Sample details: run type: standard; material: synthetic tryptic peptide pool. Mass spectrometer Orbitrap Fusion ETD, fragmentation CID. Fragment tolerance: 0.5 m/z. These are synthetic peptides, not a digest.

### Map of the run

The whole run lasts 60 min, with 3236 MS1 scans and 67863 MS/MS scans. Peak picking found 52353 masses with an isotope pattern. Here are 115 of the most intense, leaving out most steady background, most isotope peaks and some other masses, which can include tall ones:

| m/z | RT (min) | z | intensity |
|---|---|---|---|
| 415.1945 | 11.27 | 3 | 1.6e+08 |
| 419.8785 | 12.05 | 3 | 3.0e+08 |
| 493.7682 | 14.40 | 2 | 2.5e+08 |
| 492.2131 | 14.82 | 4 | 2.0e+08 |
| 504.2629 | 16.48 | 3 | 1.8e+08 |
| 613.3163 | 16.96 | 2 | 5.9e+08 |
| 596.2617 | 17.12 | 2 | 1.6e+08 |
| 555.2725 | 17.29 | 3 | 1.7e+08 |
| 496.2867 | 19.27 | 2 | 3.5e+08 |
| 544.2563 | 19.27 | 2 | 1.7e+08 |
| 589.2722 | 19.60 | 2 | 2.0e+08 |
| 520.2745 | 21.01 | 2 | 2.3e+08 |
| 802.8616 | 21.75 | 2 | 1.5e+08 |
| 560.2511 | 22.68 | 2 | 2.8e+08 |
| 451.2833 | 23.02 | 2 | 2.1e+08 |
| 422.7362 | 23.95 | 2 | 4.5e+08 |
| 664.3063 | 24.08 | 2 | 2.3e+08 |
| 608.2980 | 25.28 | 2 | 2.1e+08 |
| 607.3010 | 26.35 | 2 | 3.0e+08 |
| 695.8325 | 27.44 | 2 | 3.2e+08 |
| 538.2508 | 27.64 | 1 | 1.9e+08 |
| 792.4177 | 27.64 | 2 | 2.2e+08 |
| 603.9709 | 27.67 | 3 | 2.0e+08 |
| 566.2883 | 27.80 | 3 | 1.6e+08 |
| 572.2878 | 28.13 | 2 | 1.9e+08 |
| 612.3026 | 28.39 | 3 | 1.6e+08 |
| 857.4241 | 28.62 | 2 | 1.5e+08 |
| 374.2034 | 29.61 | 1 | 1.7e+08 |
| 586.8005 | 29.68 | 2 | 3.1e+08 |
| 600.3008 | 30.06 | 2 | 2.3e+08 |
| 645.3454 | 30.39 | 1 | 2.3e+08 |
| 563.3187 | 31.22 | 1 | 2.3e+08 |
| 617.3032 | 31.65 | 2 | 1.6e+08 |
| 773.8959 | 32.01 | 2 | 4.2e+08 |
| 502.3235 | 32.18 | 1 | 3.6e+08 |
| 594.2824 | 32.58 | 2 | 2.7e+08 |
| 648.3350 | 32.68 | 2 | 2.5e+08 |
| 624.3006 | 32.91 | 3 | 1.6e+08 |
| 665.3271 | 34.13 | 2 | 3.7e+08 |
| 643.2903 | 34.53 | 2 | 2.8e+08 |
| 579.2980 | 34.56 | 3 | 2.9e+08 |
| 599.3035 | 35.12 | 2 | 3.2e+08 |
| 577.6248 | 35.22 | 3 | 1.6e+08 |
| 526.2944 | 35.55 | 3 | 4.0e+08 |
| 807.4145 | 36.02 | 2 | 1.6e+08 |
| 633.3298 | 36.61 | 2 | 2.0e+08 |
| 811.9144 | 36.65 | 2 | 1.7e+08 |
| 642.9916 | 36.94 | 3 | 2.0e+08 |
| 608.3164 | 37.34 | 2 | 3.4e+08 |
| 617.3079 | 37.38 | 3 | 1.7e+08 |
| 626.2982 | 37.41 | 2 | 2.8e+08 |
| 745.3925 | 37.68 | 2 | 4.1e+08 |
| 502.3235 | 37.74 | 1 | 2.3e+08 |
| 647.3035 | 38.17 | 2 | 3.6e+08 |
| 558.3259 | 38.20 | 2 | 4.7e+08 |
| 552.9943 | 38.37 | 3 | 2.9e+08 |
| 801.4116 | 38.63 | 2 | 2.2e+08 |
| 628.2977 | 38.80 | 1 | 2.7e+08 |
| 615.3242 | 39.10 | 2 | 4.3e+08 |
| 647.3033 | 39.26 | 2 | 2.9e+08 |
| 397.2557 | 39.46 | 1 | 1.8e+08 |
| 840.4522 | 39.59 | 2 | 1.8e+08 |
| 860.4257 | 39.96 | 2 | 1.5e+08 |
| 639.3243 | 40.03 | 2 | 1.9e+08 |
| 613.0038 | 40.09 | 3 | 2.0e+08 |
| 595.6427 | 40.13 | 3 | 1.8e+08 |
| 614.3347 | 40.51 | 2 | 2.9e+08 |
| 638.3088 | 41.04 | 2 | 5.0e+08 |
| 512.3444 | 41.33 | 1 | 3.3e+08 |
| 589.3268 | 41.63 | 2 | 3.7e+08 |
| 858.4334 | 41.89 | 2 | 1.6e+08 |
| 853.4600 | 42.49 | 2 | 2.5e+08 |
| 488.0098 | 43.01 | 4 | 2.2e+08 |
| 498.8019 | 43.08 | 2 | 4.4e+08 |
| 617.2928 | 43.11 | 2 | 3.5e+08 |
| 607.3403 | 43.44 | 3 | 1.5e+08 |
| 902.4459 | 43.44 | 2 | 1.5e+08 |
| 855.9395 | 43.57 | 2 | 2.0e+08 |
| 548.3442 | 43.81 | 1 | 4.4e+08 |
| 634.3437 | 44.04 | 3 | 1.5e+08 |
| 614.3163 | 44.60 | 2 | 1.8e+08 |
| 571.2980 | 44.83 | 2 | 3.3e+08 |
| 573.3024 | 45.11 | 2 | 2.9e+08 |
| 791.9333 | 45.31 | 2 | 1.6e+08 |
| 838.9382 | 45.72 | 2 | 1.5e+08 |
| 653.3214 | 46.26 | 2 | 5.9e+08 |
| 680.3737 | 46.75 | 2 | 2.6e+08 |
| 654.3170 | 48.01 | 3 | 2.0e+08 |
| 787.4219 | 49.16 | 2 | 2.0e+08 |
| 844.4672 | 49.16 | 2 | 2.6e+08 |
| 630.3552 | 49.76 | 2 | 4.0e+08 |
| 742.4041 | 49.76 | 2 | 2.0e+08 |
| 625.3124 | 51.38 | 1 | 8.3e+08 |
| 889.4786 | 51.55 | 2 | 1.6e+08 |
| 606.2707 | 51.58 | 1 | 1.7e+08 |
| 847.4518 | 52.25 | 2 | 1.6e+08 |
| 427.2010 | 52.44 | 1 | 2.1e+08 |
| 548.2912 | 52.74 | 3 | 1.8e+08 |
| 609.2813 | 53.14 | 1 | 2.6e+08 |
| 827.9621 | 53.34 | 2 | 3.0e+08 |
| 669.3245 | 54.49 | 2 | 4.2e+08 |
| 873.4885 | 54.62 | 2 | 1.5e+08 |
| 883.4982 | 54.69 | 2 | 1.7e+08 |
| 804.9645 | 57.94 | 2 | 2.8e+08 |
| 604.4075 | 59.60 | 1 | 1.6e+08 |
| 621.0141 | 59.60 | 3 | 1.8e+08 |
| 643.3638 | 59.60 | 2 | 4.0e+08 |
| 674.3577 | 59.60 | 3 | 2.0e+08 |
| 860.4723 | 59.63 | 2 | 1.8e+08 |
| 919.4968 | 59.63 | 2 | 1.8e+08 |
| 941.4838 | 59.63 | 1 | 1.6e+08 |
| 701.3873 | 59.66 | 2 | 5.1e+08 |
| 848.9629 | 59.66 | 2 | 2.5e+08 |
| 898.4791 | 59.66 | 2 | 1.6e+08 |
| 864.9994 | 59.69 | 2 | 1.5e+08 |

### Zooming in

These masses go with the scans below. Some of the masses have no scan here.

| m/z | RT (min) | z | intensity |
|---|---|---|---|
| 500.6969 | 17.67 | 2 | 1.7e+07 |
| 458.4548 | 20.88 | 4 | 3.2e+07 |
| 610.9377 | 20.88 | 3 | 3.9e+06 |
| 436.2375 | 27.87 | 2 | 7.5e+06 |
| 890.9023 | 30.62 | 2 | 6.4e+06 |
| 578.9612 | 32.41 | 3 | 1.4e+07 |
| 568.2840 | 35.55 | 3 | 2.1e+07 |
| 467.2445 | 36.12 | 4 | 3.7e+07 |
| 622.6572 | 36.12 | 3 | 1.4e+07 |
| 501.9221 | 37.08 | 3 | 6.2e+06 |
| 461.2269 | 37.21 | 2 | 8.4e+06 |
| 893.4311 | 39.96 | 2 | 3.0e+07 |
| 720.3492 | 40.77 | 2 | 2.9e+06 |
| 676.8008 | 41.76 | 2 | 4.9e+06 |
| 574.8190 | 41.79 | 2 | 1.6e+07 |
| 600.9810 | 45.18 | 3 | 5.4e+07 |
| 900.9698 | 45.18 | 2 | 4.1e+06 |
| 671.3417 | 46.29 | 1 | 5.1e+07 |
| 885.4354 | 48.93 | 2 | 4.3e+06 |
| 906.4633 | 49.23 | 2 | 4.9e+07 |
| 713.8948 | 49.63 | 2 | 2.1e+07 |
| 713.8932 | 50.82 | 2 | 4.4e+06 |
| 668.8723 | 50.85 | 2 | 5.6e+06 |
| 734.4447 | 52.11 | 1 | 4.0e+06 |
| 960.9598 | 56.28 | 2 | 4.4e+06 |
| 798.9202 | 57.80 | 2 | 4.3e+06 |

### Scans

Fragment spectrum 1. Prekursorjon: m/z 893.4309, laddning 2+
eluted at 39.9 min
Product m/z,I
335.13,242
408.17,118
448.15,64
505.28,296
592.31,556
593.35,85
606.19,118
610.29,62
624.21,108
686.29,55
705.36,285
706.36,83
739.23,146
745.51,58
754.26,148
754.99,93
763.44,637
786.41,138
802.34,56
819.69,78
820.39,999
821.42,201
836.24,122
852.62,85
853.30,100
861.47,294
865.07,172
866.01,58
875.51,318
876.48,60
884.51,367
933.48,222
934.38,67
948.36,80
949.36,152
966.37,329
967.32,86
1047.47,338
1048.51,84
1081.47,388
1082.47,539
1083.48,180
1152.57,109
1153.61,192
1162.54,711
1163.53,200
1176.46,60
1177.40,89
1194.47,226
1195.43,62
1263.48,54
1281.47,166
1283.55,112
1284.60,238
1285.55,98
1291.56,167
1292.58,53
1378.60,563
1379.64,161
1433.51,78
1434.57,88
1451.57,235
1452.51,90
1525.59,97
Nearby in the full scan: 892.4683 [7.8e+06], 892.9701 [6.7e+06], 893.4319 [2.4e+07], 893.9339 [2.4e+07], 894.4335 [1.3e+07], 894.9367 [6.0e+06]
Sequence: FLM(ox)SEDNIDLSGLSTK
Probability: 0.99
Assigned peaks: 335.13 = y3 | 448.15 = y4 | 505.28 = y5 | 592.31 = y6 | 705.36 = y7 | 820.39 = y8 | 933.48 = y9 | 1047.47 = y10 | 1162.54 = y11 | 1291.56 = y12 | 1378.60 = y13 | 1525.59 = y14 | 763.44 = y14(2+) | 408.17 = b3 | 624.21 = b5 | 739.23 = b6 | 853.30 = b7 | 966.37 = b8 | 1081.47 = b9 | 1194.47 = b10 | 1281.47 = b11 | 1451.57 = b13 | 802.34 = y8-H2O | 754.26 = y14-H2O(2+) | 606.19 = b5-H2O | 836.24 = b7-NH3 | 948.36 = b8-H2O | 949.36 = b8-NH3 | 1176.46 = b10-H2O | 1177.40 = b10-NH3 | 1263.48 = b11-H2O | 1433.51 = b13-H2O | 1434.57 = b13-NH3 | 884.51 = parent-H2O(2+) | 593.35 = y6 M+1 | 706.36 = y7 M+1 | 821.42 = y8 M+1 | 934.38 = y9 M+1 | 967.32 = b8 M+1 | 1048.51 = y10 M+1 | 1163.53 = y11 M+1 | 1195.43 = b10 M+1 | 1292.58 = y12 M+1 | 1379.64 = y13 M+1 | 1452.51 = b13 M+1

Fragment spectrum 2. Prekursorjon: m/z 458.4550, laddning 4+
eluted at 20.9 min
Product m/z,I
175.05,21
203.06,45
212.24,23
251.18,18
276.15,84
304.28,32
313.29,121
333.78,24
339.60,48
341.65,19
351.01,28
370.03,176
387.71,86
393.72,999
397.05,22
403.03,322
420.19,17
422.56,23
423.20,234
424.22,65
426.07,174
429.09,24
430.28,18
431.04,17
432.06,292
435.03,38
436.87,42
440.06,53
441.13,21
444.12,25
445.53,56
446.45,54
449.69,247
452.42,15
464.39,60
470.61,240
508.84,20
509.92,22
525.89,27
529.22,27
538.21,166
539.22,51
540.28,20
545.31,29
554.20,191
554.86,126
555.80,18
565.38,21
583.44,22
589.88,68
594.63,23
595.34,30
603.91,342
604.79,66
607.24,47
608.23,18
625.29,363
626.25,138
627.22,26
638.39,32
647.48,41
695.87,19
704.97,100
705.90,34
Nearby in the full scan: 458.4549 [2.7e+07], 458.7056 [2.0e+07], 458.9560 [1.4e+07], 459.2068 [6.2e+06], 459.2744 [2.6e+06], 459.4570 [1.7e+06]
Sequence: HLYDHSHC(cam)GVSDFTR
Probability: 0.99
Assigned peaks: 175.05 = y1 | 276.15 = y2 | 423.20 = y3 | 538.21 = y4 | 625.29 = y5 | 313.29 = y5(2+) | 529.22 = b4 | 554.20 = b9(2+) | 370.03 = b9(3+) | 603.91 = b10(2+) | 403.03 = b10(3+) | 432.06 = b11(3+) | 704.97 = b12(2+) | 607.24 = y5-H2O | 424.22 = y3 M+1 | 539.22 = y4 M+1 | 608.23 = y5-H2O M+1 | 626.25 = y5 M+1

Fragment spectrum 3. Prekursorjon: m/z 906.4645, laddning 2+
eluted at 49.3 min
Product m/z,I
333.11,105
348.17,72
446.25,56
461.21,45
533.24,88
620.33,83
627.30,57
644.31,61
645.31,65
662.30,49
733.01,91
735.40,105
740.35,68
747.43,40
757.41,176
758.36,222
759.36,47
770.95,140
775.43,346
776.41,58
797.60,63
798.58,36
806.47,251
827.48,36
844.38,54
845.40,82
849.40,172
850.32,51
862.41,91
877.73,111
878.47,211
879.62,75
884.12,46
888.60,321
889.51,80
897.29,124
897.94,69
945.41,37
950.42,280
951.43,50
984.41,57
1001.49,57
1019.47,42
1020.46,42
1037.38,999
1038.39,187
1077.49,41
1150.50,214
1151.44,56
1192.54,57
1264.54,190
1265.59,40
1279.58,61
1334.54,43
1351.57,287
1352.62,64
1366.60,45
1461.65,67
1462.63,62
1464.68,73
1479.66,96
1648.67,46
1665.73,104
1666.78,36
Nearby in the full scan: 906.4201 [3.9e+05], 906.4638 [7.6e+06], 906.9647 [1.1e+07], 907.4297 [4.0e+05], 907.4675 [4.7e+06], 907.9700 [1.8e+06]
Sequence: SLFLSNLSTNDSSLWK
Probability: 0.99
Assigned peaks: 333.11 = y2 | 446.25 = y3 | 533.24 = y4 | 620.33 = y5 | 735.40 = y6 | 849.40 = y7 | 950.42 = y8 | 1037.38 = y9 | 1150.50 = y10 | 1264.54 = y11 | 1351.57 = y12 | 1464.68 = y13 | 733.01 = y13(2+) | 806.47 = y14(2+) | 348.17 = b3 | 461.21 = b4 | 662.30 = b6 | 775.43 = b7 | 862.41 = b8 | 1077.49 = b10 | 1192.54 = b11 | 1279.58 = b12 | 1366.60 = b13 | 1479.66 = b14 | 1665.73 = b15 | 1019.47 = y9-H2O | 1020.46 = y9-NH3 | 1334.54 = y12-NH3 | 644.31 = b6-H2O | 645.31 = b6-NH3 | 757.41 = b7-H2O | 758.36 = b7-NH3 | 844.38 = b8-H2O | 845.40 = b8-NH3 | 945.41 = b9-H2O | 1461.65 = b14-H2O | 1648.67 = b15-NH3 | 747.43 = a7 | 897.29 = parent-H2O(2+) | 759.36 = b7-NH3 M+1 | 776.41 = b7 M+1 | 850.32 = y7 M+1 | 951.43 = y8 M+1 | 1038.39 = y9 M+1 | 1151.44 = y10 M+1 | 1265.59 = y11 M+1 | 1352.62 = y12 M+1 | 1666.78 = b15 M+1

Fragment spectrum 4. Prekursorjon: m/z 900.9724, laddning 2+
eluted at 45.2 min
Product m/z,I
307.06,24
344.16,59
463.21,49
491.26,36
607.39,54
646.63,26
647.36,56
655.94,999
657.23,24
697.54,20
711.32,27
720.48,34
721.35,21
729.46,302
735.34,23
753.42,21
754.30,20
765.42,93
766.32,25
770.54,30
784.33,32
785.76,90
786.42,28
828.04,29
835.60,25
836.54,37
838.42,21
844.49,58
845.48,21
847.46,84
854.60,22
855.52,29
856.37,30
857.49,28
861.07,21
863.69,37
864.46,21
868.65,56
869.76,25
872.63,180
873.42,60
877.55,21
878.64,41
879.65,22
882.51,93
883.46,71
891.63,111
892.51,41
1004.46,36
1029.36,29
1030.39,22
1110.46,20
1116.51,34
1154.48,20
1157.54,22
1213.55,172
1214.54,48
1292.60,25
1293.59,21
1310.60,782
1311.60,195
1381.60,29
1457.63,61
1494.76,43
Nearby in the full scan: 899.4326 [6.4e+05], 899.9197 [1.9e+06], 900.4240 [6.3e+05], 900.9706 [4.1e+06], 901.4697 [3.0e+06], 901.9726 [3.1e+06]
Sequence: MVIFPPGFQHNLLC(cam)K
Probability: 0.99
Assigned peaks: 307.06 = y2 | 647.36 = y5 | 784.33 = y6 | 1116.51 = y9 | 1213.55 = y10 | 607.39 = y10(2+) | 1310.60 = y11 | 655.94 = y11(2+) | 1457.63 = y12 | 729.46 = y12(2+) | 785.76 = y13(2+) | 835.60 = y14(2+) | 344.16 = b3 | 491.26 = b4 | 1154.48 = b10 | 1381.60 = b12 | 1494.76 = b13 | 1292.60 = y11-H2O | 463.21 = a4 | 891.63 = parent-H2O(2+) | 1214.54 = y10 M+1 | 1311.60 = y11 M+1

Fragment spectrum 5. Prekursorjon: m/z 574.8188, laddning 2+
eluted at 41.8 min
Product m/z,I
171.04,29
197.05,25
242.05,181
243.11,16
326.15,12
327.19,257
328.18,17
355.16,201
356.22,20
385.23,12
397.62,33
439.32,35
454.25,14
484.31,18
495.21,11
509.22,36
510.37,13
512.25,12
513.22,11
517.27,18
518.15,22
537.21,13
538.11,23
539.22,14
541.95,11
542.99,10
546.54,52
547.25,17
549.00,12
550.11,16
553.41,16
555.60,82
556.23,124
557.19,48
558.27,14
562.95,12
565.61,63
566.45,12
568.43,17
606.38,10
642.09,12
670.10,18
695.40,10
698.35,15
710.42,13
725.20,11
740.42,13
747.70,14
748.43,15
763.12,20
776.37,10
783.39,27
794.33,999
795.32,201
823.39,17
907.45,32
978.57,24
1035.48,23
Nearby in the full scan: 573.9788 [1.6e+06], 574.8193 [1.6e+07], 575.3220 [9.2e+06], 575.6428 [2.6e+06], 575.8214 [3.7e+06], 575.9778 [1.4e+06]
Sequence: IGAIPEEIGHL
Probability: 0.99
Assigned peaks: 439.32 = y4 | 794.33 = y7 | 397.62 = y7(2+) | 907.45 = y8 | 978.57 = y9 | 1035.48 = y10 | 518.15 = y10(2+) | 171.04 = b2 | 242.05 = b3 | 355.16 = b4 | 327.19 = a4 | 565.61 = parent-H2O(2+) | 356.22 = b4 M+1 | 795.32 = y7 M+1

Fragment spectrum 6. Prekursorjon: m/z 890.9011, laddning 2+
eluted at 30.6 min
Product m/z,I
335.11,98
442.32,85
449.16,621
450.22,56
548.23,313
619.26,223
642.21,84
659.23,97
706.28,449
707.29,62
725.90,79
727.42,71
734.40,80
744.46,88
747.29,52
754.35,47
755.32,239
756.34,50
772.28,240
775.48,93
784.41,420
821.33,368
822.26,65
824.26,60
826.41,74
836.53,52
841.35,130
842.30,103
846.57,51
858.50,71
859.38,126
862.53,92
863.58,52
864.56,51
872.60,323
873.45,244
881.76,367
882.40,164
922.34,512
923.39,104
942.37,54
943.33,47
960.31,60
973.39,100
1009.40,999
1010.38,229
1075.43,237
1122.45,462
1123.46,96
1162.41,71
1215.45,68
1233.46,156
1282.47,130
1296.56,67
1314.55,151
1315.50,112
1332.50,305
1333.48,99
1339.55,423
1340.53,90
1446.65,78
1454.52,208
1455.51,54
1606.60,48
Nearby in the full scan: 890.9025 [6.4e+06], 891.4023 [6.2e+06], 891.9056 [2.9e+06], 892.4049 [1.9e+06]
Sequence: VNLDGC(cam)LSTDSAVNC(cam)R
Probability: 0.99
Assigned peaks: 335.11 = y2 | 449.16 = y3 | 548.23 = y4 | 619.26 = y5 | 706.28 = y6 | 821.33 = y7 | 922.34 = y8 | 1009.40 = y9 | 1122.45 = y10 | 1282.47 = y11 | 1339.55 = y12 | 1454.52 = y13 | 784.41 = y14(2+) | 442.32 = b4 | 659.23 = b6 | 772.28 = b7 | 859.38 = b8 | 960.31 = b9 | 1075.43 = b10 | 1162.41 = b11 | 1233.46 = b12 | 1332.50 = b13 | 1446.65 = b14 | 1606.60 = b15 | 775.48 = y14-H2O(2+) | 642.21 = b6-NH3 | 754.35 = b7-H2O | 755.32 = b7-NH3 | 942.37 = b9-H2O | 1215.45 = b12-H2O | 1314.55 = b13-H2O | 744.46 = a7 | 841.35 = b8-H2O or y15(2+) | 881.76 = parent-H2O(2+) | 450.22 = y3 M+1 | 707.29 = y6 M+1 | 756.34 = b7-NH3 M+1 | 822.26 = y7 M+1 | 923.39 = y8 M+1 | 1010.38 = y9 M+1 | 1123.46 = y10 M+1 | 1333.48 = b13 M+1 | 1340.53 = y12 M+1 | 1455.51 = y13 M+1

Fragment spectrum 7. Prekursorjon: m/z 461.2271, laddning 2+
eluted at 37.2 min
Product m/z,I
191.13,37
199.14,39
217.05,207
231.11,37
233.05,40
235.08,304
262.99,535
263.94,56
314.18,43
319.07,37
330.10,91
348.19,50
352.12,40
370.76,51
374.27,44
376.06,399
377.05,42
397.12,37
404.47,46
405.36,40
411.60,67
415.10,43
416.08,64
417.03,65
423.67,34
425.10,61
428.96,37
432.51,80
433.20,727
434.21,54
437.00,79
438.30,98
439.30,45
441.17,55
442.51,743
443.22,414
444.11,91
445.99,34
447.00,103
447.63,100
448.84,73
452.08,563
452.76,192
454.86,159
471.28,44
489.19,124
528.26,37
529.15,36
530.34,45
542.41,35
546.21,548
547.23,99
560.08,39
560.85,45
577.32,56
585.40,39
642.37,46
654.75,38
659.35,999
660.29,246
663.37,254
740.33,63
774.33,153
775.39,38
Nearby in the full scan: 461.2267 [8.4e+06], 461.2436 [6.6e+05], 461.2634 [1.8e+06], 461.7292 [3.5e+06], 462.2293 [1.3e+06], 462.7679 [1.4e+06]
Sequence: FDLINHY
Probability: 0.99
Assigned peaks: 319.07 = y2 | 433.20 = y3 | 546.21 = y4 | 659.35 = y5 | 330.10 = y5(2+) | 774.33 = y6 | 262.99 = b2 | 376.06 = b3 | 489.19 = b4 | 740.33 = b6 | 415.10 = y3-H2O | 416.08 = y3-NH3 | 471.28 = b4-H2O | 235.08 = a2 | 348.19 = a3 | 452.08 = parent-H2O(2+) | 377.05 = b3 M+1 | 434.21 = y3 M+1 | 547.23 = y4 M+1 | 660.29 = y5 M+1 | 775.39 = y6 M+1

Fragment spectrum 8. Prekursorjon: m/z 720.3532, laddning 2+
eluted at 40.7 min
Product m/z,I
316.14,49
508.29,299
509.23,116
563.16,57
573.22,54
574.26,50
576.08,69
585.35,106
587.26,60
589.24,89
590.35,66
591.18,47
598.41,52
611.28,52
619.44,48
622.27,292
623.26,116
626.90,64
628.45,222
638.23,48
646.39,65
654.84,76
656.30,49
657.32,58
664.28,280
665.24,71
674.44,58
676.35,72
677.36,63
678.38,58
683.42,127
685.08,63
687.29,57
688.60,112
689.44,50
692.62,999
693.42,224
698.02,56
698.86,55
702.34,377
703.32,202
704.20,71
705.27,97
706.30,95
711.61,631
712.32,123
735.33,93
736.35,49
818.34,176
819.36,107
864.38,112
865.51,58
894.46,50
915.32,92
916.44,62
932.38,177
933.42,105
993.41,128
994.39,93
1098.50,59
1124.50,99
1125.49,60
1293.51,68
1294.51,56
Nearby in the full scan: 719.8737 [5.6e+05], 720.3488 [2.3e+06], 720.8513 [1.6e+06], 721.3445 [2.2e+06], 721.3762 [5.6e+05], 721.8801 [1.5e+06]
Sequence: ALMMEELNPYTK
Probability: 0.90
Assigned peaks: 508.29 = y4 | 622.27 = y5 | 735.33 = y6 | 864.38 = y7 | 993.41 = y8 | 1124.50 = y9 | 628.45 = y10(2+) | 316.14 = b3 | 576.08 = b5 | 705.27 = b6 | 818.34 = b7 | 932.38 = b8 | 1293.51 = b11 | 687.29 = b6-H2O | 915.32 = b8-NH3 | 711.61 = parent-H2O(2+) | 712.32 = parent-NH3(2+) | 509.23 = y4 M+1 | 623.26 = y5 M+1 | 736.35 = y6 M+1 | 819.36 = b7 M+1 | 865.51 = y7 M+1 | 916.44 = b8-NH3 M+1 | 933.42 = b8 M+1 | 994.39 = y8 M+1 | 1125.49 = y9 M+1 | 1294.51 = b11 M+1

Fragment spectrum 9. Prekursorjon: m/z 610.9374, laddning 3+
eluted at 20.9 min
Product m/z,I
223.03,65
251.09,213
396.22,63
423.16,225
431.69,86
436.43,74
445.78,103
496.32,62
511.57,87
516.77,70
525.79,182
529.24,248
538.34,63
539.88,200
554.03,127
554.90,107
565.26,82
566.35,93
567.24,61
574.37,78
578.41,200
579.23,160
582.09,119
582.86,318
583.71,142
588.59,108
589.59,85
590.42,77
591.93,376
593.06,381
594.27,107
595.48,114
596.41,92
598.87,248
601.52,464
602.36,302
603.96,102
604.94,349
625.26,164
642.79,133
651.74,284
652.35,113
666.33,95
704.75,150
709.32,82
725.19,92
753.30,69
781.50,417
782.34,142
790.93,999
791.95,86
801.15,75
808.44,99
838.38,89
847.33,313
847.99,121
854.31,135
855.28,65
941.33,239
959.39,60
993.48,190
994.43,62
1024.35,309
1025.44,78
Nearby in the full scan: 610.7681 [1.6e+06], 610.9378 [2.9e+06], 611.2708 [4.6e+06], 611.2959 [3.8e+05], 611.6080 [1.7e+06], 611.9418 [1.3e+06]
Same neutral mass as scan 2, in a different charge state and at about the same time. Recurring here: scan 2's b4, b10(2+), b12(2+), y3, y4 and y5.
Sequence: HLYDHSHC(cam)GVSDFTR
Probability: 0.99
Assigned peaks: 423.16 = y3 | 538.34 = y4 | 625.26 = y5 | 941.33 = y8 | 539.88 = y9(2+) | 651.74 = y11(2+) | 709.32 = y12(2+) | 790.93 = y13(2+) | 847.33 = y14(2+) | 251.09 = b2 | 529.24 = b4 | 666.33 = b5 | 753.30 = b6 | 445.78 = b7(2+) | 525.79 = b8(2+) | 603.96 = b10(2+) | 704.75 = b12(2+) | 574.37 = y10-H2O(2+) | 642.79 = y11-H2O(2+) | 838.38 = y14-H2O(2+) | 396.22 = b3-H2O | 516.77 = b8-H2O(2+) | 223.03 = a2 | 604.94 = parent-H2O(3+)

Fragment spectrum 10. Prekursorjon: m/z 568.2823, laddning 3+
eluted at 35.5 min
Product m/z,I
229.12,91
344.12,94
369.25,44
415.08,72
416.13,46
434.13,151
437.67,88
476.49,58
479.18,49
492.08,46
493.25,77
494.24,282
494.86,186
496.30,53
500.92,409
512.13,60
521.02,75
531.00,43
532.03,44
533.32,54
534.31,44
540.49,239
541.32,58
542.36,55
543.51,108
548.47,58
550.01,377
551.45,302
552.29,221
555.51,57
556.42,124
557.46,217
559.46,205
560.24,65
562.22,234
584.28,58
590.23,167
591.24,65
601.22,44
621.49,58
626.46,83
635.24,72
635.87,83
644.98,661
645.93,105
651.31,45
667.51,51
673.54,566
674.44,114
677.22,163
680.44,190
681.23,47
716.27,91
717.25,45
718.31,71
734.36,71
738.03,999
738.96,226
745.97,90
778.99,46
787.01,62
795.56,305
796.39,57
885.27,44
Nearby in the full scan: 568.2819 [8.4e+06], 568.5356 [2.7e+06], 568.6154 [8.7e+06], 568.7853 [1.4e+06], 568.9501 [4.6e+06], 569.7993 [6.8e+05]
Sequence: LDDAWDLRGAGVVC(cam)R
Probability: 0.99
Assigned peaks: 434.13 = y3 | 533.32 = y4 | 590.23 = y5 | 718.31 = y7 | 437.67 = y8(2+) | 494.24 = y9(2+) | 551.45 = y10(2+) | 644.98 = y11(2+) | 680.44 = y12(2+) | 738.03 = y13(2+) | 795.56 = y14(2+) | 229.12 = b2 | 344.12 = b3 | 601.22 = b5 | 716.27 = b6 | 493.25 = b8(2+) | 557.46 = b10(2+) | 635.24 = b12(2+) | 626.46 = b12-H2O(2+) | 562.22 = parent-H2O(3+) | 591.24 = y5 M+1 | 717.25 = b6 M+1

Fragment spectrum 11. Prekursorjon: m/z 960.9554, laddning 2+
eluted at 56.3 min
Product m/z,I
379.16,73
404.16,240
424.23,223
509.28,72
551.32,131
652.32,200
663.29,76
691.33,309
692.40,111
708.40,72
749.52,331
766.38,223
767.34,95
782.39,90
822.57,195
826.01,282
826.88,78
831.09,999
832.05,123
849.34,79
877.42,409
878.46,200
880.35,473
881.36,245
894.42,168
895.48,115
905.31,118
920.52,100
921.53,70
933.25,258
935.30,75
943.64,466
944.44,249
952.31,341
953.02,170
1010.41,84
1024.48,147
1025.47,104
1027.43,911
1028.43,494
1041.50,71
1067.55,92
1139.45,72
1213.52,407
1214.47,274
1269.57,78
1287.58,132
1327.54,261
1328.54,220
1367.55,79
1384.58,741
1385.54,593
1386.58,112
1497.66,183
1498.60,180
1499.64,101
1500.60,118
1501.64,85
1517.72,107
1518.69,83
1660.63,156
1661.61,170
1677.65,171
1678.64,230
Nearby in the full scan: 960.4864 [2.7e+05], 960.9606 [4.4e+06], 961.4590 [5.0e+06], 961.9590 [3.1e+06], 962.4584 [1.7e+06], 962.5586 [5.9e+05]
Sequence: FLYLGNWFNNTFC(cam)PK
Probability: 0.99
Assigned peaks: 404.16 = y3 | 551.32 = y4 | 652.32 = y5 | 766.38 = y6 | 880.35 = y7 | 1027.43 = y8 | 1213.52 = y9 | 1327.54 = y10 | 1384.58 = y11 | 1497.66 = y12 | 749.52 = y12(2+) | 831.09 = y13(2+) | 424.23 = b3 | 708.40 = b6 | 894.42 = b7 | 1041.50 = b8 | 1269.57 = b10 | 1517.72 = b12 | 1677.65 = b13 | 1010.41 = y8-NH3 | 1367.55 = y11-NH3 | 691.33 = b6-NH3 | 877.42 = b7-NH3 | 1024.48 = b8-NH3 | 1500.60 = b12-NH3 | 509.28 = a4 | 1660.63 = y13 or b13-NH3 | 952.31 = parent-H2O(2+) | 692.40 = b6-NH3 M+1 | 767.34 = y6 M+1 | 878.46 = b7-NH3 M+1 | 881.36 = y7 M+1 | 895.48 = b7 M+1 | 1025.47 = b8-NH3 M+1 | 1028.43 = y8 M+1 | 1214.47 = y9 M+1 | 1328.54 = y10 M+1 | 1385.54 = y11 M+1 | 1498.60 = y12 M+1 | 1501.64 = b12-NH3 M+1 | 1518.69 = b12 M+1

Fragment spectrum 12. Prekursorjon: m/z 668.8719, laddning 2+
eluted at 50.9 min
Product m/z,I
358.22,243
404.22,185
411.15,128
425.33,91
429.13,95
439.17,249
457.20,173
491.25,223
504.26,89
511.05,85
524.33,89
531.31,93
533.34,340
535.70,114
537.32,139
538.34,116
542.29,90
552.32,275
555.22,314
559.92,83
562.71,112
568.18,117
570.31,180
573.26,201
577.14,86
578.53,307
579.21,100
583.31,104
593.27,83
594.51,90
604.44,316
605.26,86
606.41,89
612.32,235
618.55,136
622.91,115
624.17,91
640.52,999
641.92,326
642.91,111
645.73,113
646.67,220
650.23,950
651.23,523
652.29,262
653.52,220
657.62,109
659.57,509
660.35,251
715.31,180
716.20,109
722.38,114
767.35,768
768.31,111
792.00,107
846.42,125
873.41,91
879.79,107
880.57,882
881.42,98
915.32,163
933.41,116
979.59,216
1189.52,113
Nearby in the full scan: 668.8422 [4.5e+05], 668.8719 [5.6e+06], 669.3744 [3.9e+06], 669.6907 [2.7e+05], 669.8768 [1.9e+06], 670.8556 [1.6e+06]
Sequence: EDIVIYLSSLGK
Probability: 0.99
Assigned peaks: 404.22 = y4 | 491.25 = y5 | 604.44 = y6 | 767.35 = y7 | 880.57 = y8 | 979.59 = y9 | 358.22 = b3 | 457.20 = b4 | 570.31 = b5 | 846.42 = b7 | 933.41 = b8 | 439.17 = b4-H2O | 552.32 = b5-H2O | 715.31 = b6-H2O | 542.29 = a5 | 659.57 = parent-H2O(2+) | 605.26 = y6 M+1 | 716.20 = b6-H2O M+1 | 768.31 = y7 M+1 | 881.42 = y8 M+1

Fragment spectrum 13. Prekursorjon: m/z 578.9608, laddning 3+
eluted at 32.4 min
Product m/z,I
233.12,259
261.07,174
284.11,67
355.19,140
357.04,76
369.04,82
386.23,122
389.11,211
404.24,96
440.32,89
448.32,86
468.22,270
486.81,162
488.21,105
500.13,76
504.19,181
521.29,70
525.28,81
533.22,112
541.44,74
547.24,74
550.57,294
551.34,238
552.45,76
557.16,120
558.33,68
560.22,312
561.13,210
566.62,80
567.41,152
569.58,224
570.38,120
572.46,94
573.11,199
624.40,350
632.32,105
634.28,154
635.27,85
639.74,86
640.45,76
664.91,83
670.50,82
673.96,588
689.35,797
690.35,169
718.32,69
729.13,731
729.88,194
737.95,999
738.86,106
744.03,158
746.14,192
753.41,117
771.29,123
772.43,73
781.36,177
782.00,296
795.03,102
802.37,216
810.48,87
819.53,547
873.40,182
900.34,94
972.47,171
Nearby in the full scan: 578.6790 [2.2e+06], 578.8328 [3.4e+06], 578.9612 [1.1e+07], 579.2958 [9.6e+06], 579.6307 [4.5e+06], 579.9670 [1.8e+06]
Sequence: PYQVFTVEHSVSVDK
Probability: 0.99
Assigned peaks: 448.32 = y4 | 547.24 = y5 | 634.28 = y6 | 771.29 = y7 | 386.23 = y7(2+) | 900.34 = y8 | 500.13 = y9(2+) | 624.40 = y11(2+) | 673.96 = y12(2+) | 737.95 = y13(2+) | 819.53 = y14(2+) | 261.07 = b2 | 389.11 = b3 | 488.21 = b4 | 795.03 = b14(2+) | 718.32 = b6-H2O | 233.12 = a2 | 573.11 = parent-H2O(3+) | 772.43 = y7 M+1

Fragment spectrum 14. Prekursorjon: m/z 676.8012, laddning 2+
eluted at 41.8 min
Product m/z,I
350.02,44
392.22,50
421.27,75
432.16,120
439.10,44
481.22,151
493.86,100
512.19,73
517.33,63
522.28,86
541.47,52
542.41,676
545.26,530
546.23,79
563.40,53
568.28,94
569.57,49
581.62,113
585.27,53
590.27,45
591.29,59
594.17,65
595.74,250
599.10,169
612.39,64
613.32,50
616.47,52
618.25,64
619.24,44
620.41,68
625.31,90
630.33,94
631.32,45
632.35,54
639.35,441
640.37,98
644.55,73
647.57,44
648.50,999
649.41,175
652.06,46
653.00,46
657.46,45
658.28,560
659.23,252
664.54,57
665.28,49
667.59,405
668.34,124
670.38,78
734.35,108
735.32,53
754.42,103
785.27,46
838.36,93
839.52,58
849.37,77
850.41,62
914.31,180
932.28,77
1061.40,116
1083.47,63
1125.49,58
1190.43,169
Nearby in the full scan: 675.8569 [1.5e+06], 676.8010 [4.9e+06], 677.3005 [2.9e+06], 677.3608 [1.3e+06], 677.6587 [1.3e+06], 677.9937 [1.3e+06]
Sequence: GHLIFDAC(cam)FESG
Probability: 0.99
Assigned peaks: 439.10 = y4 | 599.10 = y5 | 785.27 = y7 | 932.28 = y8 | 648.50 = y11(2+) | 421.27 = b4 | 568.28 = b5 | 754.42 = b7 | 914.31 = b8 | 1061.40 = b9 | 1190.43 = b10 | 595.74 = b10(2+) | 652.06 = y6-H2O | 665.28 = b6-H2O | 639.35 = b11(2+) or y11-H2O(2+) | 667.59 = parent-H2O(2+)

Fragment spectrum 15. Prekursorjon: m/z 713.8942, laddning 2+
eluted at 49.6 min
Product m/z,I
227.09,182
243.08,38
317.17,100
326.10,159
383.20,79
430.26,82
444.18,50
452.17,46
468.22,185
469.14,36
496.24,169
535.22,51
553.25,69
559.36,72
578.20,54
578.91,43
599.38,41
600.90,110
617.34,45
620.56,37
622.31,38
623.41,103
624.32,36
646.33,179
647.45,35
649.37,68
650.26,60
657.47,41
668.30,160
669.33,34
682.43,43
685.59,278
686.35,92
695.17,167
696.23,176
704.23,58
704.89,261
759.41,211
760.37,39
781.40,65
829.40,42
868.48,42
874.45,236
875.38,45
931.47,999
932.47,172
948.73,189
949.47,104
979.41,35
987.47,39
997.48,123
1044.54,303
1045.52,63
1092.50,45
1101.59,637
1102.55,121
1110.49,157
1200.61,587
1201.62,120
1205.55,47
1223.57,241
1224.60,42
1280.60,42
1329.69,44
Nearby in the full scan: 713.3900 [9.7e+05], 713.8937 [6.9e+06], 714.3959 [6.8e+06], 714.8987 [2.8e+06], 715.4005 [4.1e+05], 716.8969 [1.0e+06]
Sequence: PEVGLGDLSEIIGK
Probability: 0.99
Assigned peaks: 317.17 = y3 | 430.26 = y4 | 559.36 = y5 | 646.33 = y6 | 759.41 = y7 | 874.45 = y8 | 931.47 = y9 | 1044.54 = y10 | 1101.59 = y11 | 1200.61 = y12 | 600.90 = y12(2+) | 1329.69 = y13 | 227.09 = b2 | 326.10 = b3 | 383.20 = b4 | 496.24 = b5 | 553.25 = b6 | 668.30 = b7 | 781.40 = b8 | 868.48 = b9 | 997.48 = b10 | 1110.49 = b11 | 1223.57 = b12 | 1280.60 = b13 | 535.22 = b6-H2O | 979.41 = b10-H2O | 1092.50 = b11-H2O | 1205.55 = b12-H2O | 468.22 = a5 | 704.89 = parent-H2O(2+) | 647.45 = y6 M+1 | 669.33 = b7 M+1 | 760.37 = y7 M+1 | 875.38 = y8 M+1 | 932.47 = y9 M+1 | 1045.52 = y10 M+1 | 1102.55 = y11 M+1 | 1201.62 = y12 M+1 | 1224.60 = b12 M+1

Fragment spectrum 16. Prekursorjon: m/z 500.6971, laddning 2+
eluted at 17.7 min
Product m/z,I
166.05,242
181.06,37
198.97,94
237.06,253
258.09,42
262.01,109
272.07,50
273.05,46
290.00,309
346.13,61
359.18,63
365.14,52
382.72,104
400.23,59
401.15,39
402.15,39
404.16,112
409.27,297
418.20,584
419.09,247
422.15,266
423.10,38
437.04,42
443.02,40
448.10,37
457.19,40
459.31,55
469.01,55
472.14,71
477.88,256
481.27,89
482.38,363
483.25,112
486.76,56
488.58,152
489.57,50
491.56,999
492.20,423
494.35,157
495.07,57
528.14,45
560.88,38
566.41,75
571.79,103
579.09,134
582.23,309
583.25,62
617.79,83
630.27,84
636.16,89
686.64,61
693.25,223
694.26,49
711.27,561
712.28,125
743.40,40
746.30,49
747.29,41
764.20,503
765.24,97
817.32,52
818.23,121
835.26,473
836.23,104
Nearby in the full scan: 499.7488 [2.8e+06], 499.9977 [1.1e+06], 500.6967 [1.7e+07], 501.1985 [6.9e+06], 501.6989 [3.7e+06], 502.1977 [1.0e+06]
Sequence: C(cam)EEC(cam)GKAF
Probability: 0.99
Assigned peaks: 166.05 = y1 | 237.06 = y2 | 365.14 = y3 | 422.15 = y4 | 582.23 = y5 | 711.27 = y6 | 290.00 = b2 | 419.09 = b3 | 579.09 = b4 | 636.16 = b5 | 764.20 = b6 | 382.72 = b6(2+) | 835.26 = b7 | 418.20 = b7(2+) | 404.16 = y4-H2O | 693.25 = y6-H2O | 272.07 = b2-H2O | 746.30 = b6-H2O | 817.32 = b7-H2O | 818.23 = b7-NH3 | 262.01 = a2 | 491.56 = parent-H2O(2+) | 423.10 = y4 M+1 | 583.25 = y5 M+1 | 712.28 = y6 M+1 | 765.24 = b6 M+1 | 836.23 = b7 M+1

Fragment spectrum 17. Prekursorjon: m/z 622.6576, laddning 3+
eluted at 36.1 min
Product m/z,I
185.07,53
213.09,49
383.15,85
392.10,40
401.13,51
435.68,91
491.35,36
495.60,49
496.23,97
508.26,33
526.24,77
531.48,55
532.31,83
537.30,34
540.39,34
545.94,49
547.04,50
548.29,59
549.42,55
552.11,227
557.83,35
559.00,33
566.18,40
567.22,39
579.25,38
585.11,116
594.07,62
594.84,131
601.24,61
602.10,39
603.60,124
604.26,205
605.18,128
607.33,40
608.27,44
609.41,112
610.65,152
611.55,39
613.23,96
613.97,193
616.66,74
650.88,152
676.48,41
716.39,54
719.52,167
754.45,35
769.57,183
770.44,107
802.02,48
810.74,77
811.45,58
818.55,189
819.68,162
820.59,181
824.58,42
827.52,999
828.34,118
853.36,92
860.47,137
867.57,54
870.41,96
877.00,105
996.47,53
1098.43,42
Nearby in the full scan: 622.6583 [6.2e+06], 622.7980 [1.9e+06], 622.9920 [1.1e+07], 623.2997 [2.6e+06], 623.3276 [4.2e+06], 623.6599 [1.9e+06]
Sequence: LVDTHGPFETC(cam)LLHVK
Probability: 0.99
Assigned peaks: 383.15 = y3 | 496.23 = y4 | 609.41 = y5 | 769.57 = y6 | 870.41 = y7 | 435.68 = y7(2+) | 650.88 = y11(2+) | 719.52 = y12(2+) | 827.52 = y14(2+) | 552.11 = y14(3+) | 877.00 = y15(2+) | 585.11 = y15(3+) | 213.09 = b2 | 566.18 = b5 | 867.57 = b8 | 996.47 = b9 | 860.47 = b15(2+) | 853.36 = y7-NH3 | 818.55 = y14-H2O(2+) | 548.29 = b5-H2O | 185.07 = a2 | 770.44 = y6 M+1

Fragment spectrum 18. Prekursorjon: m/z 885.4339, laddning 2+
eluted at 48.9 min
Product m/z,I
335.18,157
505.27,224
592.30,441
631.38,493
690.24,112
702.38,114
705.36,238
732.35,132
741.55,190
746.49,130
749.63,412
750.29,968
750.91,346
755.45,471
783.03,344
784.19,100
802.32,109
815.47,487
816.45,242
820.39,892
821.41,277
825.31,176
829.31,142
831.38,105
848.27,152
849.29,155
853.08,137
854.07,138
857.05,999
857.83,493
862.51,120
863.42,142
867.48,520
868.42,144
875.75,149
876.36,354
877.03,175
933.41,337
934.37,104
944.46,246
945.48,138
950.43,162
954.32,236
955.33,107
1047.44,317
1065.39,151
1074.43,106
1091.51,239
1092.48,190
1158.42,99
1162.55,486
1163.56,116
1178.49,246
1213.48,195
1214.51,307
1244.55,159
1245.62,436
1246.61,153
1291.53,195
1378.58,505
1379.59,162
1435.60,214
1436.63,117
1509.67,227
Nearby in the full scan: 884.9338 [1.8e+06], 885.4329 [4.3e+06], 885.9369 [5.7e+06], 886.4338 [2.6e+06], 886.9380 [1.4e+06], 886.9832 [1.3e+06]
Relative to scan 1, this peptide measures about 15.99 Da lighter. Shared peaks include that scan's y6, y7, y8, y9, y10, y11, y12 and y13. Shifted by that mass: scan 1's b8 to 950.43, b9 to 1065.39, b10 to 1178.49, b13 to 1435.60, y14 to 1509.67.
Sequence: FLMSEDNIDLSGLSTK
Probability: 0.99
Assigned peaks: 335.18 = y3 | 505.27 = y5 | 592.30 = y6 | 705.36 = y7 | 820.39 = y8 | 933.41 = y9 | 1047.44 = y10 | 1162.55 = y11 | 1291.53 = y12 | 1378.58 = y13 | 1509.67 = y14 | 755.45 = y14(2+) | 950.43 = b8 | 1065.39 = b9 | 1178.49 = b10 | 1435.60 = b13 | 746.49 = y14-H2O(2+) | 876.36 = parent-H2O(2+) | 821.41 = y8 M+1 | 934.37 = y9 M+1 | 1163.56 = y11 M+1 | 1379.59 = y13 M+1 | 1436.63 = b13 M+1

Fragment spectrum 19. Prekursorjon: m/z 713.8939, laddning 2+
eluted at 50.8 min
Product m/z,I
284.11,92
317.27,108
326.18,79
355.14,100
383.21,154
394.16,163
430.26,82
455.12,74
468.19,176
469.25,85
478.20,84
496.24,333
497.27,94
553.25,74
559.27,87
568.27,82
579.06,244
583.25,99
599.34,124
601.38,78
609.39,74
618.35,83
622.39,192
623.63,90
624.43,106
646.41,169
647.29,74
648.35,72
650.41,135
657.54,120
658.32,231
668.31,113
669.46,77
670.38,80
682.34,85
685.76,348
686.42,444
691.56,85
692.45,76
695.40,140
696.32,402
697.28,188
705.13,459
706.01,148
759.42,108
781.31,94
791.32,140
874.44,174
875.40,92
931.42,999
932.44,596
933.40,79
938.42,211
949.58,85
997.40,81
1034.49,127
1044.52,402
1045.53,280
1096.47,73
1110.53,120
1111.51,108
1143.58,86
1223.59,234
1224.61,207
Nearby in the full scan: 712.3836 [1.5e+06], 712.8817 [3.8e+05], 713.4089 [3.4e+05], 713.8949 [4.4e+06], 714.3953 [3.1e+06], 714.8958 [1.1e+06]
The same precursor as scan 15. The peaks in common include scan 15's y3, y4, y5, y6, y7, y8, y9 and y10.
Sequence: PEVGLGDLSEIIGK
Probability: 0.99
Assigned peaks: 317.27 = y3 | 430.26 = y4 | 559.27 = y5 | 646.41 = y6 | 759.42 = y7 | 874.44 = y8 | 931.42 = y9 | 1044.52 = y10 | 326.18 = b3 | 383.21 = b4 | 496.24 = b5 | 553.25 = b6 | 668.31 = b7 | 781.31 = b8 | 997.40 = b10 | 1110.53 = b11 | 1223.59 = b12 | 478.20 = b5-H2O | 355.14 = a4 | 468.19 = a5 | 705.13 = parent-H2O(2+) | 497.27 = b5 M+1 | 647.29 = y6 M+1 | 875.40 = y8 M+1 | 932.44 = y9 M+1 | 1045.53 = y10 M+1 | 1224.61 = b12 M+1

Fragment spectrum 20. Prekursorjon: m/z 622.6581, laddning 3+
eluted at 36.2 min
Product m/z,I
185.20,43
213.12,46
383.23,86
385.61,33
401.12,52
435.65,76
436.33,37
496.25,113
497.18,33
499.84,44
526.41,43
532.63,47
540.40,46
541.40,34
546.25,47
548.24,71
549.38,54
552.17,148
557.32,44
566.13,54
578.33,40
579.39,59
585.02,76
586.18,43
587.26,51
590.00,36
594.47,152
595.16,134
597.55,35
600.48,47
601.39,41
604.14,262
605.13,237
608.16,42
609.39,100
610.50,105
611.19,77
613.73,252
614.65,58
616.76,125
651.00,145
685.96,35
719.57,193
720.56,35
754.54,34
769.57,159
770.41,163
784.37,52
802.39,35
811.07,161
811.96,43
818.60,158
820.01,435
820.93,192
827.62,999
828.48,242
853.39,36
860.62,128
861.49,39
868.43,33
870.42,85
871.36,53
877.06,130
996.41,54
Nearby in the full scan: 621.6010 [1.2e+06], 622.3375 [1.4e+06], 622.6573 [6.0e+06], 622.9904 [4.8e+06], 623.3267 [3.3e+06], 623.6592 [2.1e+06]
The same precursor as scan 17 and at about the same time. Recurring here: scan 17's y4, y5, y7, y11(2+), y12(2+), y14(2+), y14(3+) and y15(2+).
Sequence: LVDTHGPFETC(cam)LLHVK
Probability: 0.99
Assigned peaks: 383.23 = y3 | 496.25 = y4 | 609.39 = y5 | 870.42 = y7 | 651.00 = y11(2+) | 719.57 = y12(2+) | 827.62 = y14(2+) | 552.17 = y14(3+) | 877.06 = y15(2+) | 213.12 = b2 | 996.41 = b9 | 685.96 = b12(2+) | 811.07 = b14(2+) | 860.62 = b15(2+) | 818.60 = y14-H2O(2+) | 548.24 = b5-H2O | 185.20 = a2 | 616.76 = parent-H2O(3+) | 497.18 = y4 M+1 | 871.36 = y7 M+1

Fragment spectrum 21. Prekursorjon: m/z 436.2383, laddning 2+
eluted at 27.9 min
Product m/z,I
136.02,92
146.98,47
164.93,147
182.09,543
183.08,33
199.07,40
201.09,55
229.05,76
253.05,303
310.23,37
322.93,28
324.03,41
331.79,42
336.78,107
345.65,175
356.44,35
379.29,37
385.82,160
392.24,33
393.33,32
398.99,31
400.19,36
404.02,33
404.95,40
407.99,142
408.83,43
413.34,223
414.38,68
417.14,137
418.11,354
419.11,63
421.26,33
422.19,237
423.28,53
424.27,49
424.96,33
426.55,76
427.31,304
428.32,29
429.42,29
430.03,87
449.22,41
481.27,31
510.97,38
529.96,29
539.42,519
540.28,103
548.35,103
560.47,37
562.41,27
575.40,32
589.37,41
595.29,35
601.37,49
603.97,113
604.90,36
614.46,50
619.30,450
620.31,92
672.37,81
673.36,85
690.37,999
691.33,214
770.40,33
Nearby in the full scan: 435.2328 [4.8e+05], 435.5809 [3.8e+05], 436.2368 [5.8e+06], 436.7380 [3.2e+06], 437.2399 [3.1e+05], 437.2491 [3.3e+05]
Sequence: TPLHVAAY
Probability: 0.99
Assigned peaks: 182.09 = y1 | 253.05 = y2 | 673.36 = y6 | 770.40 = y7 | 385.82 = y7(2+) | 199.07 = b2 | 449.22 = b4 | 548.35 = b5 | 619.30 = b6 | 690.37 = b7 | 345.65 = b7(2+) | 601.37 = b6-H2O | 672.37 = b7-H2O | 421.26 = a4 | 427.31 = parent-H2O(2+) | 136.02 = immonium Y | 620.31 = b6 M+1 | 691.33 = b7 M+1

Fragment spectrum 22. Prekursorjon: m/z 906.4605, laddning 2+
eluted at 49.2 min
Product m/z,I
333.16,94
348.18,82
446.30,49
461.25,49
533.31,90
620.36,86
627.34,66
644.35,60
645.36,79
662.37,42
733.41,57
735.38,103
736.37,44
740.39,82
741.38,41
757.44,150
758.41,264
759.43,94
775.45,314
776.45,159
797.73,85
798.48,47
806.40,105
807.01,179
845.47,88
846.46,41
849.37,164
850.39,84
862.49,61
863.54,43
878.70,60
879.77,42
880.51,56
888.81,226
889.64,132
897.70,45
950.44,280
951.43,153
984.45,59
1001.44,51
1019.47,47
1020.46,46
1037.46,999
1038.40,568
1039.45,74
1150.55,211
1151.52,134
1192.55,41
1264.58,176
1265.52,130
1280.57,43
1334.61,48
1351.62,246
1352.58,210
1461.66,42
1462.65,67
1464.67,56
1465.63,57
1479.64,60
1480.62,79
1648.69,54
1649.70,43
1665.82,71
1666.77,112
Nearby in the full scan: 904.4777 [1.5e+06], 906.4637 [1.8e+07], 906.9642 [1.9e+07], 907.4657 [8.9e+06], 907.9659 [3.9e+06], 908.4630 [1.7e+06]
The same precursor as scan 3 and at about the same time. Shared peaks include that scan's y7, y8, y9, y10, y11, y12, y13 and y14(2+).
Sequence: SLFLSNLSTNDSSLWK
Probability: 0.99
Assigned peaks: 333.16 = y2 | 446.30 = y3 | 533.31 = y4 | 620.36 = y5 | 735.38 = y6 | 849.37 = y7 | 950.44 = y8 | 1037.46 = y9 | 1150.55 = y10 | 1264.58 = y11 | 1351.62 = y12 | 1464.67 = y13 | 806.40 = y14(2+) | 348.18 = b3 | 461.25 = b4 | 662.37 = b6 | 775.45 = b7 | 862.49 = b8 | 1192.55 = b11 | 1479.64 = b14 | 1665.82 = b15 | 1019.47 = y9-H2O | 1334.61 = y12-NH3 | 644.35 = b6-H2O | 645.36 = b6-NH3 | 757.44 = b7-H2O | 758.41 = b7-NH3 | 845.47 = b8-NH3 | 1461.66 = b14-H2O | 1462.65 = b14-NH3 | 1648.69 = b15-NH3 | 736.37 = y6 M+1 | 759.43 = b7-NH3 M+1 | 776.45 = b7 M+1 | 846.46 = b8-NH3 M+1 | 850.39 = y7 M+1 | 863.54 = b8 M+1 | 951.43 = y8 M+1 | 1038.40 = y9 M+1 | 1151.52 = y10 M+1 | 1265.52 = y11 M+1 | 1352.58 = y12 M+1 | 1465.63 = y13 M+1 | 1649.70 = b15-NH3 M+1

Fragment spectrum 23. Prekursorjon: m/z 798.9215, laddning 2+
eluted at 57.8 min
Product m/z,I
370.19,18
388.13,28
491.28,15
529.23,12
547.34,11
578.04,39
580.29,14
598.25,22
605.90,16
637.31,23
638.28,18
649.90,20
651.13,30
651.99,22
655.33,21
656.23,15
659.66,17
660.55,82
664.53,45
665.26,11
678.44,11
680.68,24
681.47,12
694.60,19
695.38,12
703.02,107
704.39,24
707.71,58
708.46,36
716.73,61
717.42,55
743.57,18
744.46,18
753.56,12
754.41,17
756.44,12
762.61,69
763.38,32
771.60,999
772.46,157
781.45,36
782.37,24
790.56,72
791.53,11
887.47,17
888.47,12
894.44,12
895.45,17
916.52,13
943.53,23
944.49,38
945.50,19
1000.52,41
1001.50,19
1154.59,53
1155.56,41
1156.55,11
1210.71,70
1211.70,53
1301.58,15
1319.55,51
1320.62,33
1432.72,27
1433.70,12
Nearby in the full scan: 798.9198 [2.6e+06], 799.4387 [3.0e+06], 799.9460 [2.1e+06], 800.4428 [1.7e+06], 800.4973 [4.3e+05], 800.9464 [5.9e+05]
Sequence: DLGRSSSSLLASPGHI
Probability: 0.40
Alternative assignments: YLELYIVADHTLF, probability 0.10
Assigned peaks (first sequence): 703.02 = b7 | 598.25 = b6-H2O

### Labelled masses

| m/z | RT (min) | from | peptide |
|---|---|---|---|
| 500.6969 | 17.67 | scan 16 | C(cam)EEC(cam)GKAF |
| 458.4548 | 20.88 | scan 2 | HLYDHSHC(cam)GVSDFTR |
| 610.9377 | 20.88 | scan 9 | HLYDHSHC(cam)GVSDFTR |
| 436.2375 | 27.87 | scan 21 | TPLHVAAY |
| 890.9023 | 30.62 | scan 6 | VNLDGC(cam)LSTDSAVNC(cam)R |
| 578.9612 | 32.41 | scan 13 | PYQVFTVEHSVSVDK |
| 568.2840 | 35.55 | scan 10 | LDDAWDLRGAGVVC(cam)R |
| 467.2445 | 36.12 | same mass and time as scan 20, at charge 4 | LVDTHGPFETC(cam)LLHVK |
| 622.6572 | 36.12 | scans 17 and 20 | LVDTHGPFETC(cam)LLHVK |
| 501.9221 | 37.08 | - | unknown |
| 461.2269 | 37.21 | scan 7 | FDLINHY |
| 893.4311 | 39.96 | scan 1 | FLM(ox)SEDNIDLSGLSTK |
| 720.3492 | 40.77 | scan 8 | ALMMEELNPYTK |
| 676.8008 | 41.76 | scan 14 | GHLIFDAC(cam)FESG |
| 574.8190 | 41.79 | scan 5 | IGAIPEEIGHL |
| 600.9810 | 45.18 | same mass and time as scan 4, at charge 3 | MVIFPPGFQHNLLC(cam)K |
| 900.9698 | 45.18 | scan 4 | MVIFPPGFQHNLLC(cam)K |
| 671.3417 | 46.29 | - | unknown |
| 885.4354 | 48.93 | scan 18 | FLMSEDNIDLSGLSTK |
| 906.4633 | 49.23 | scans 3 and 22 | SLFLSNLSTNDSSLWK |
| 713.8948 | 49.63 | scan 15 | PEVGLGDLSEIIGK |
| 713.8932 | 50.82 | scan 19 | PEVGLGDLSEIIGK |
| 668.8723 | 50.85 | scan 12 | EDIVIYLSSLGK |
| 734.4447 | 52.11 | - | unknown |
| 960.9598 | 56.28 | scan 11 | FLYLGNWFNNTFC(cam)PK |
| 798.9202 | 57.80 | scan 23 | DLGRSSSSLLASPGHI (only a guess) |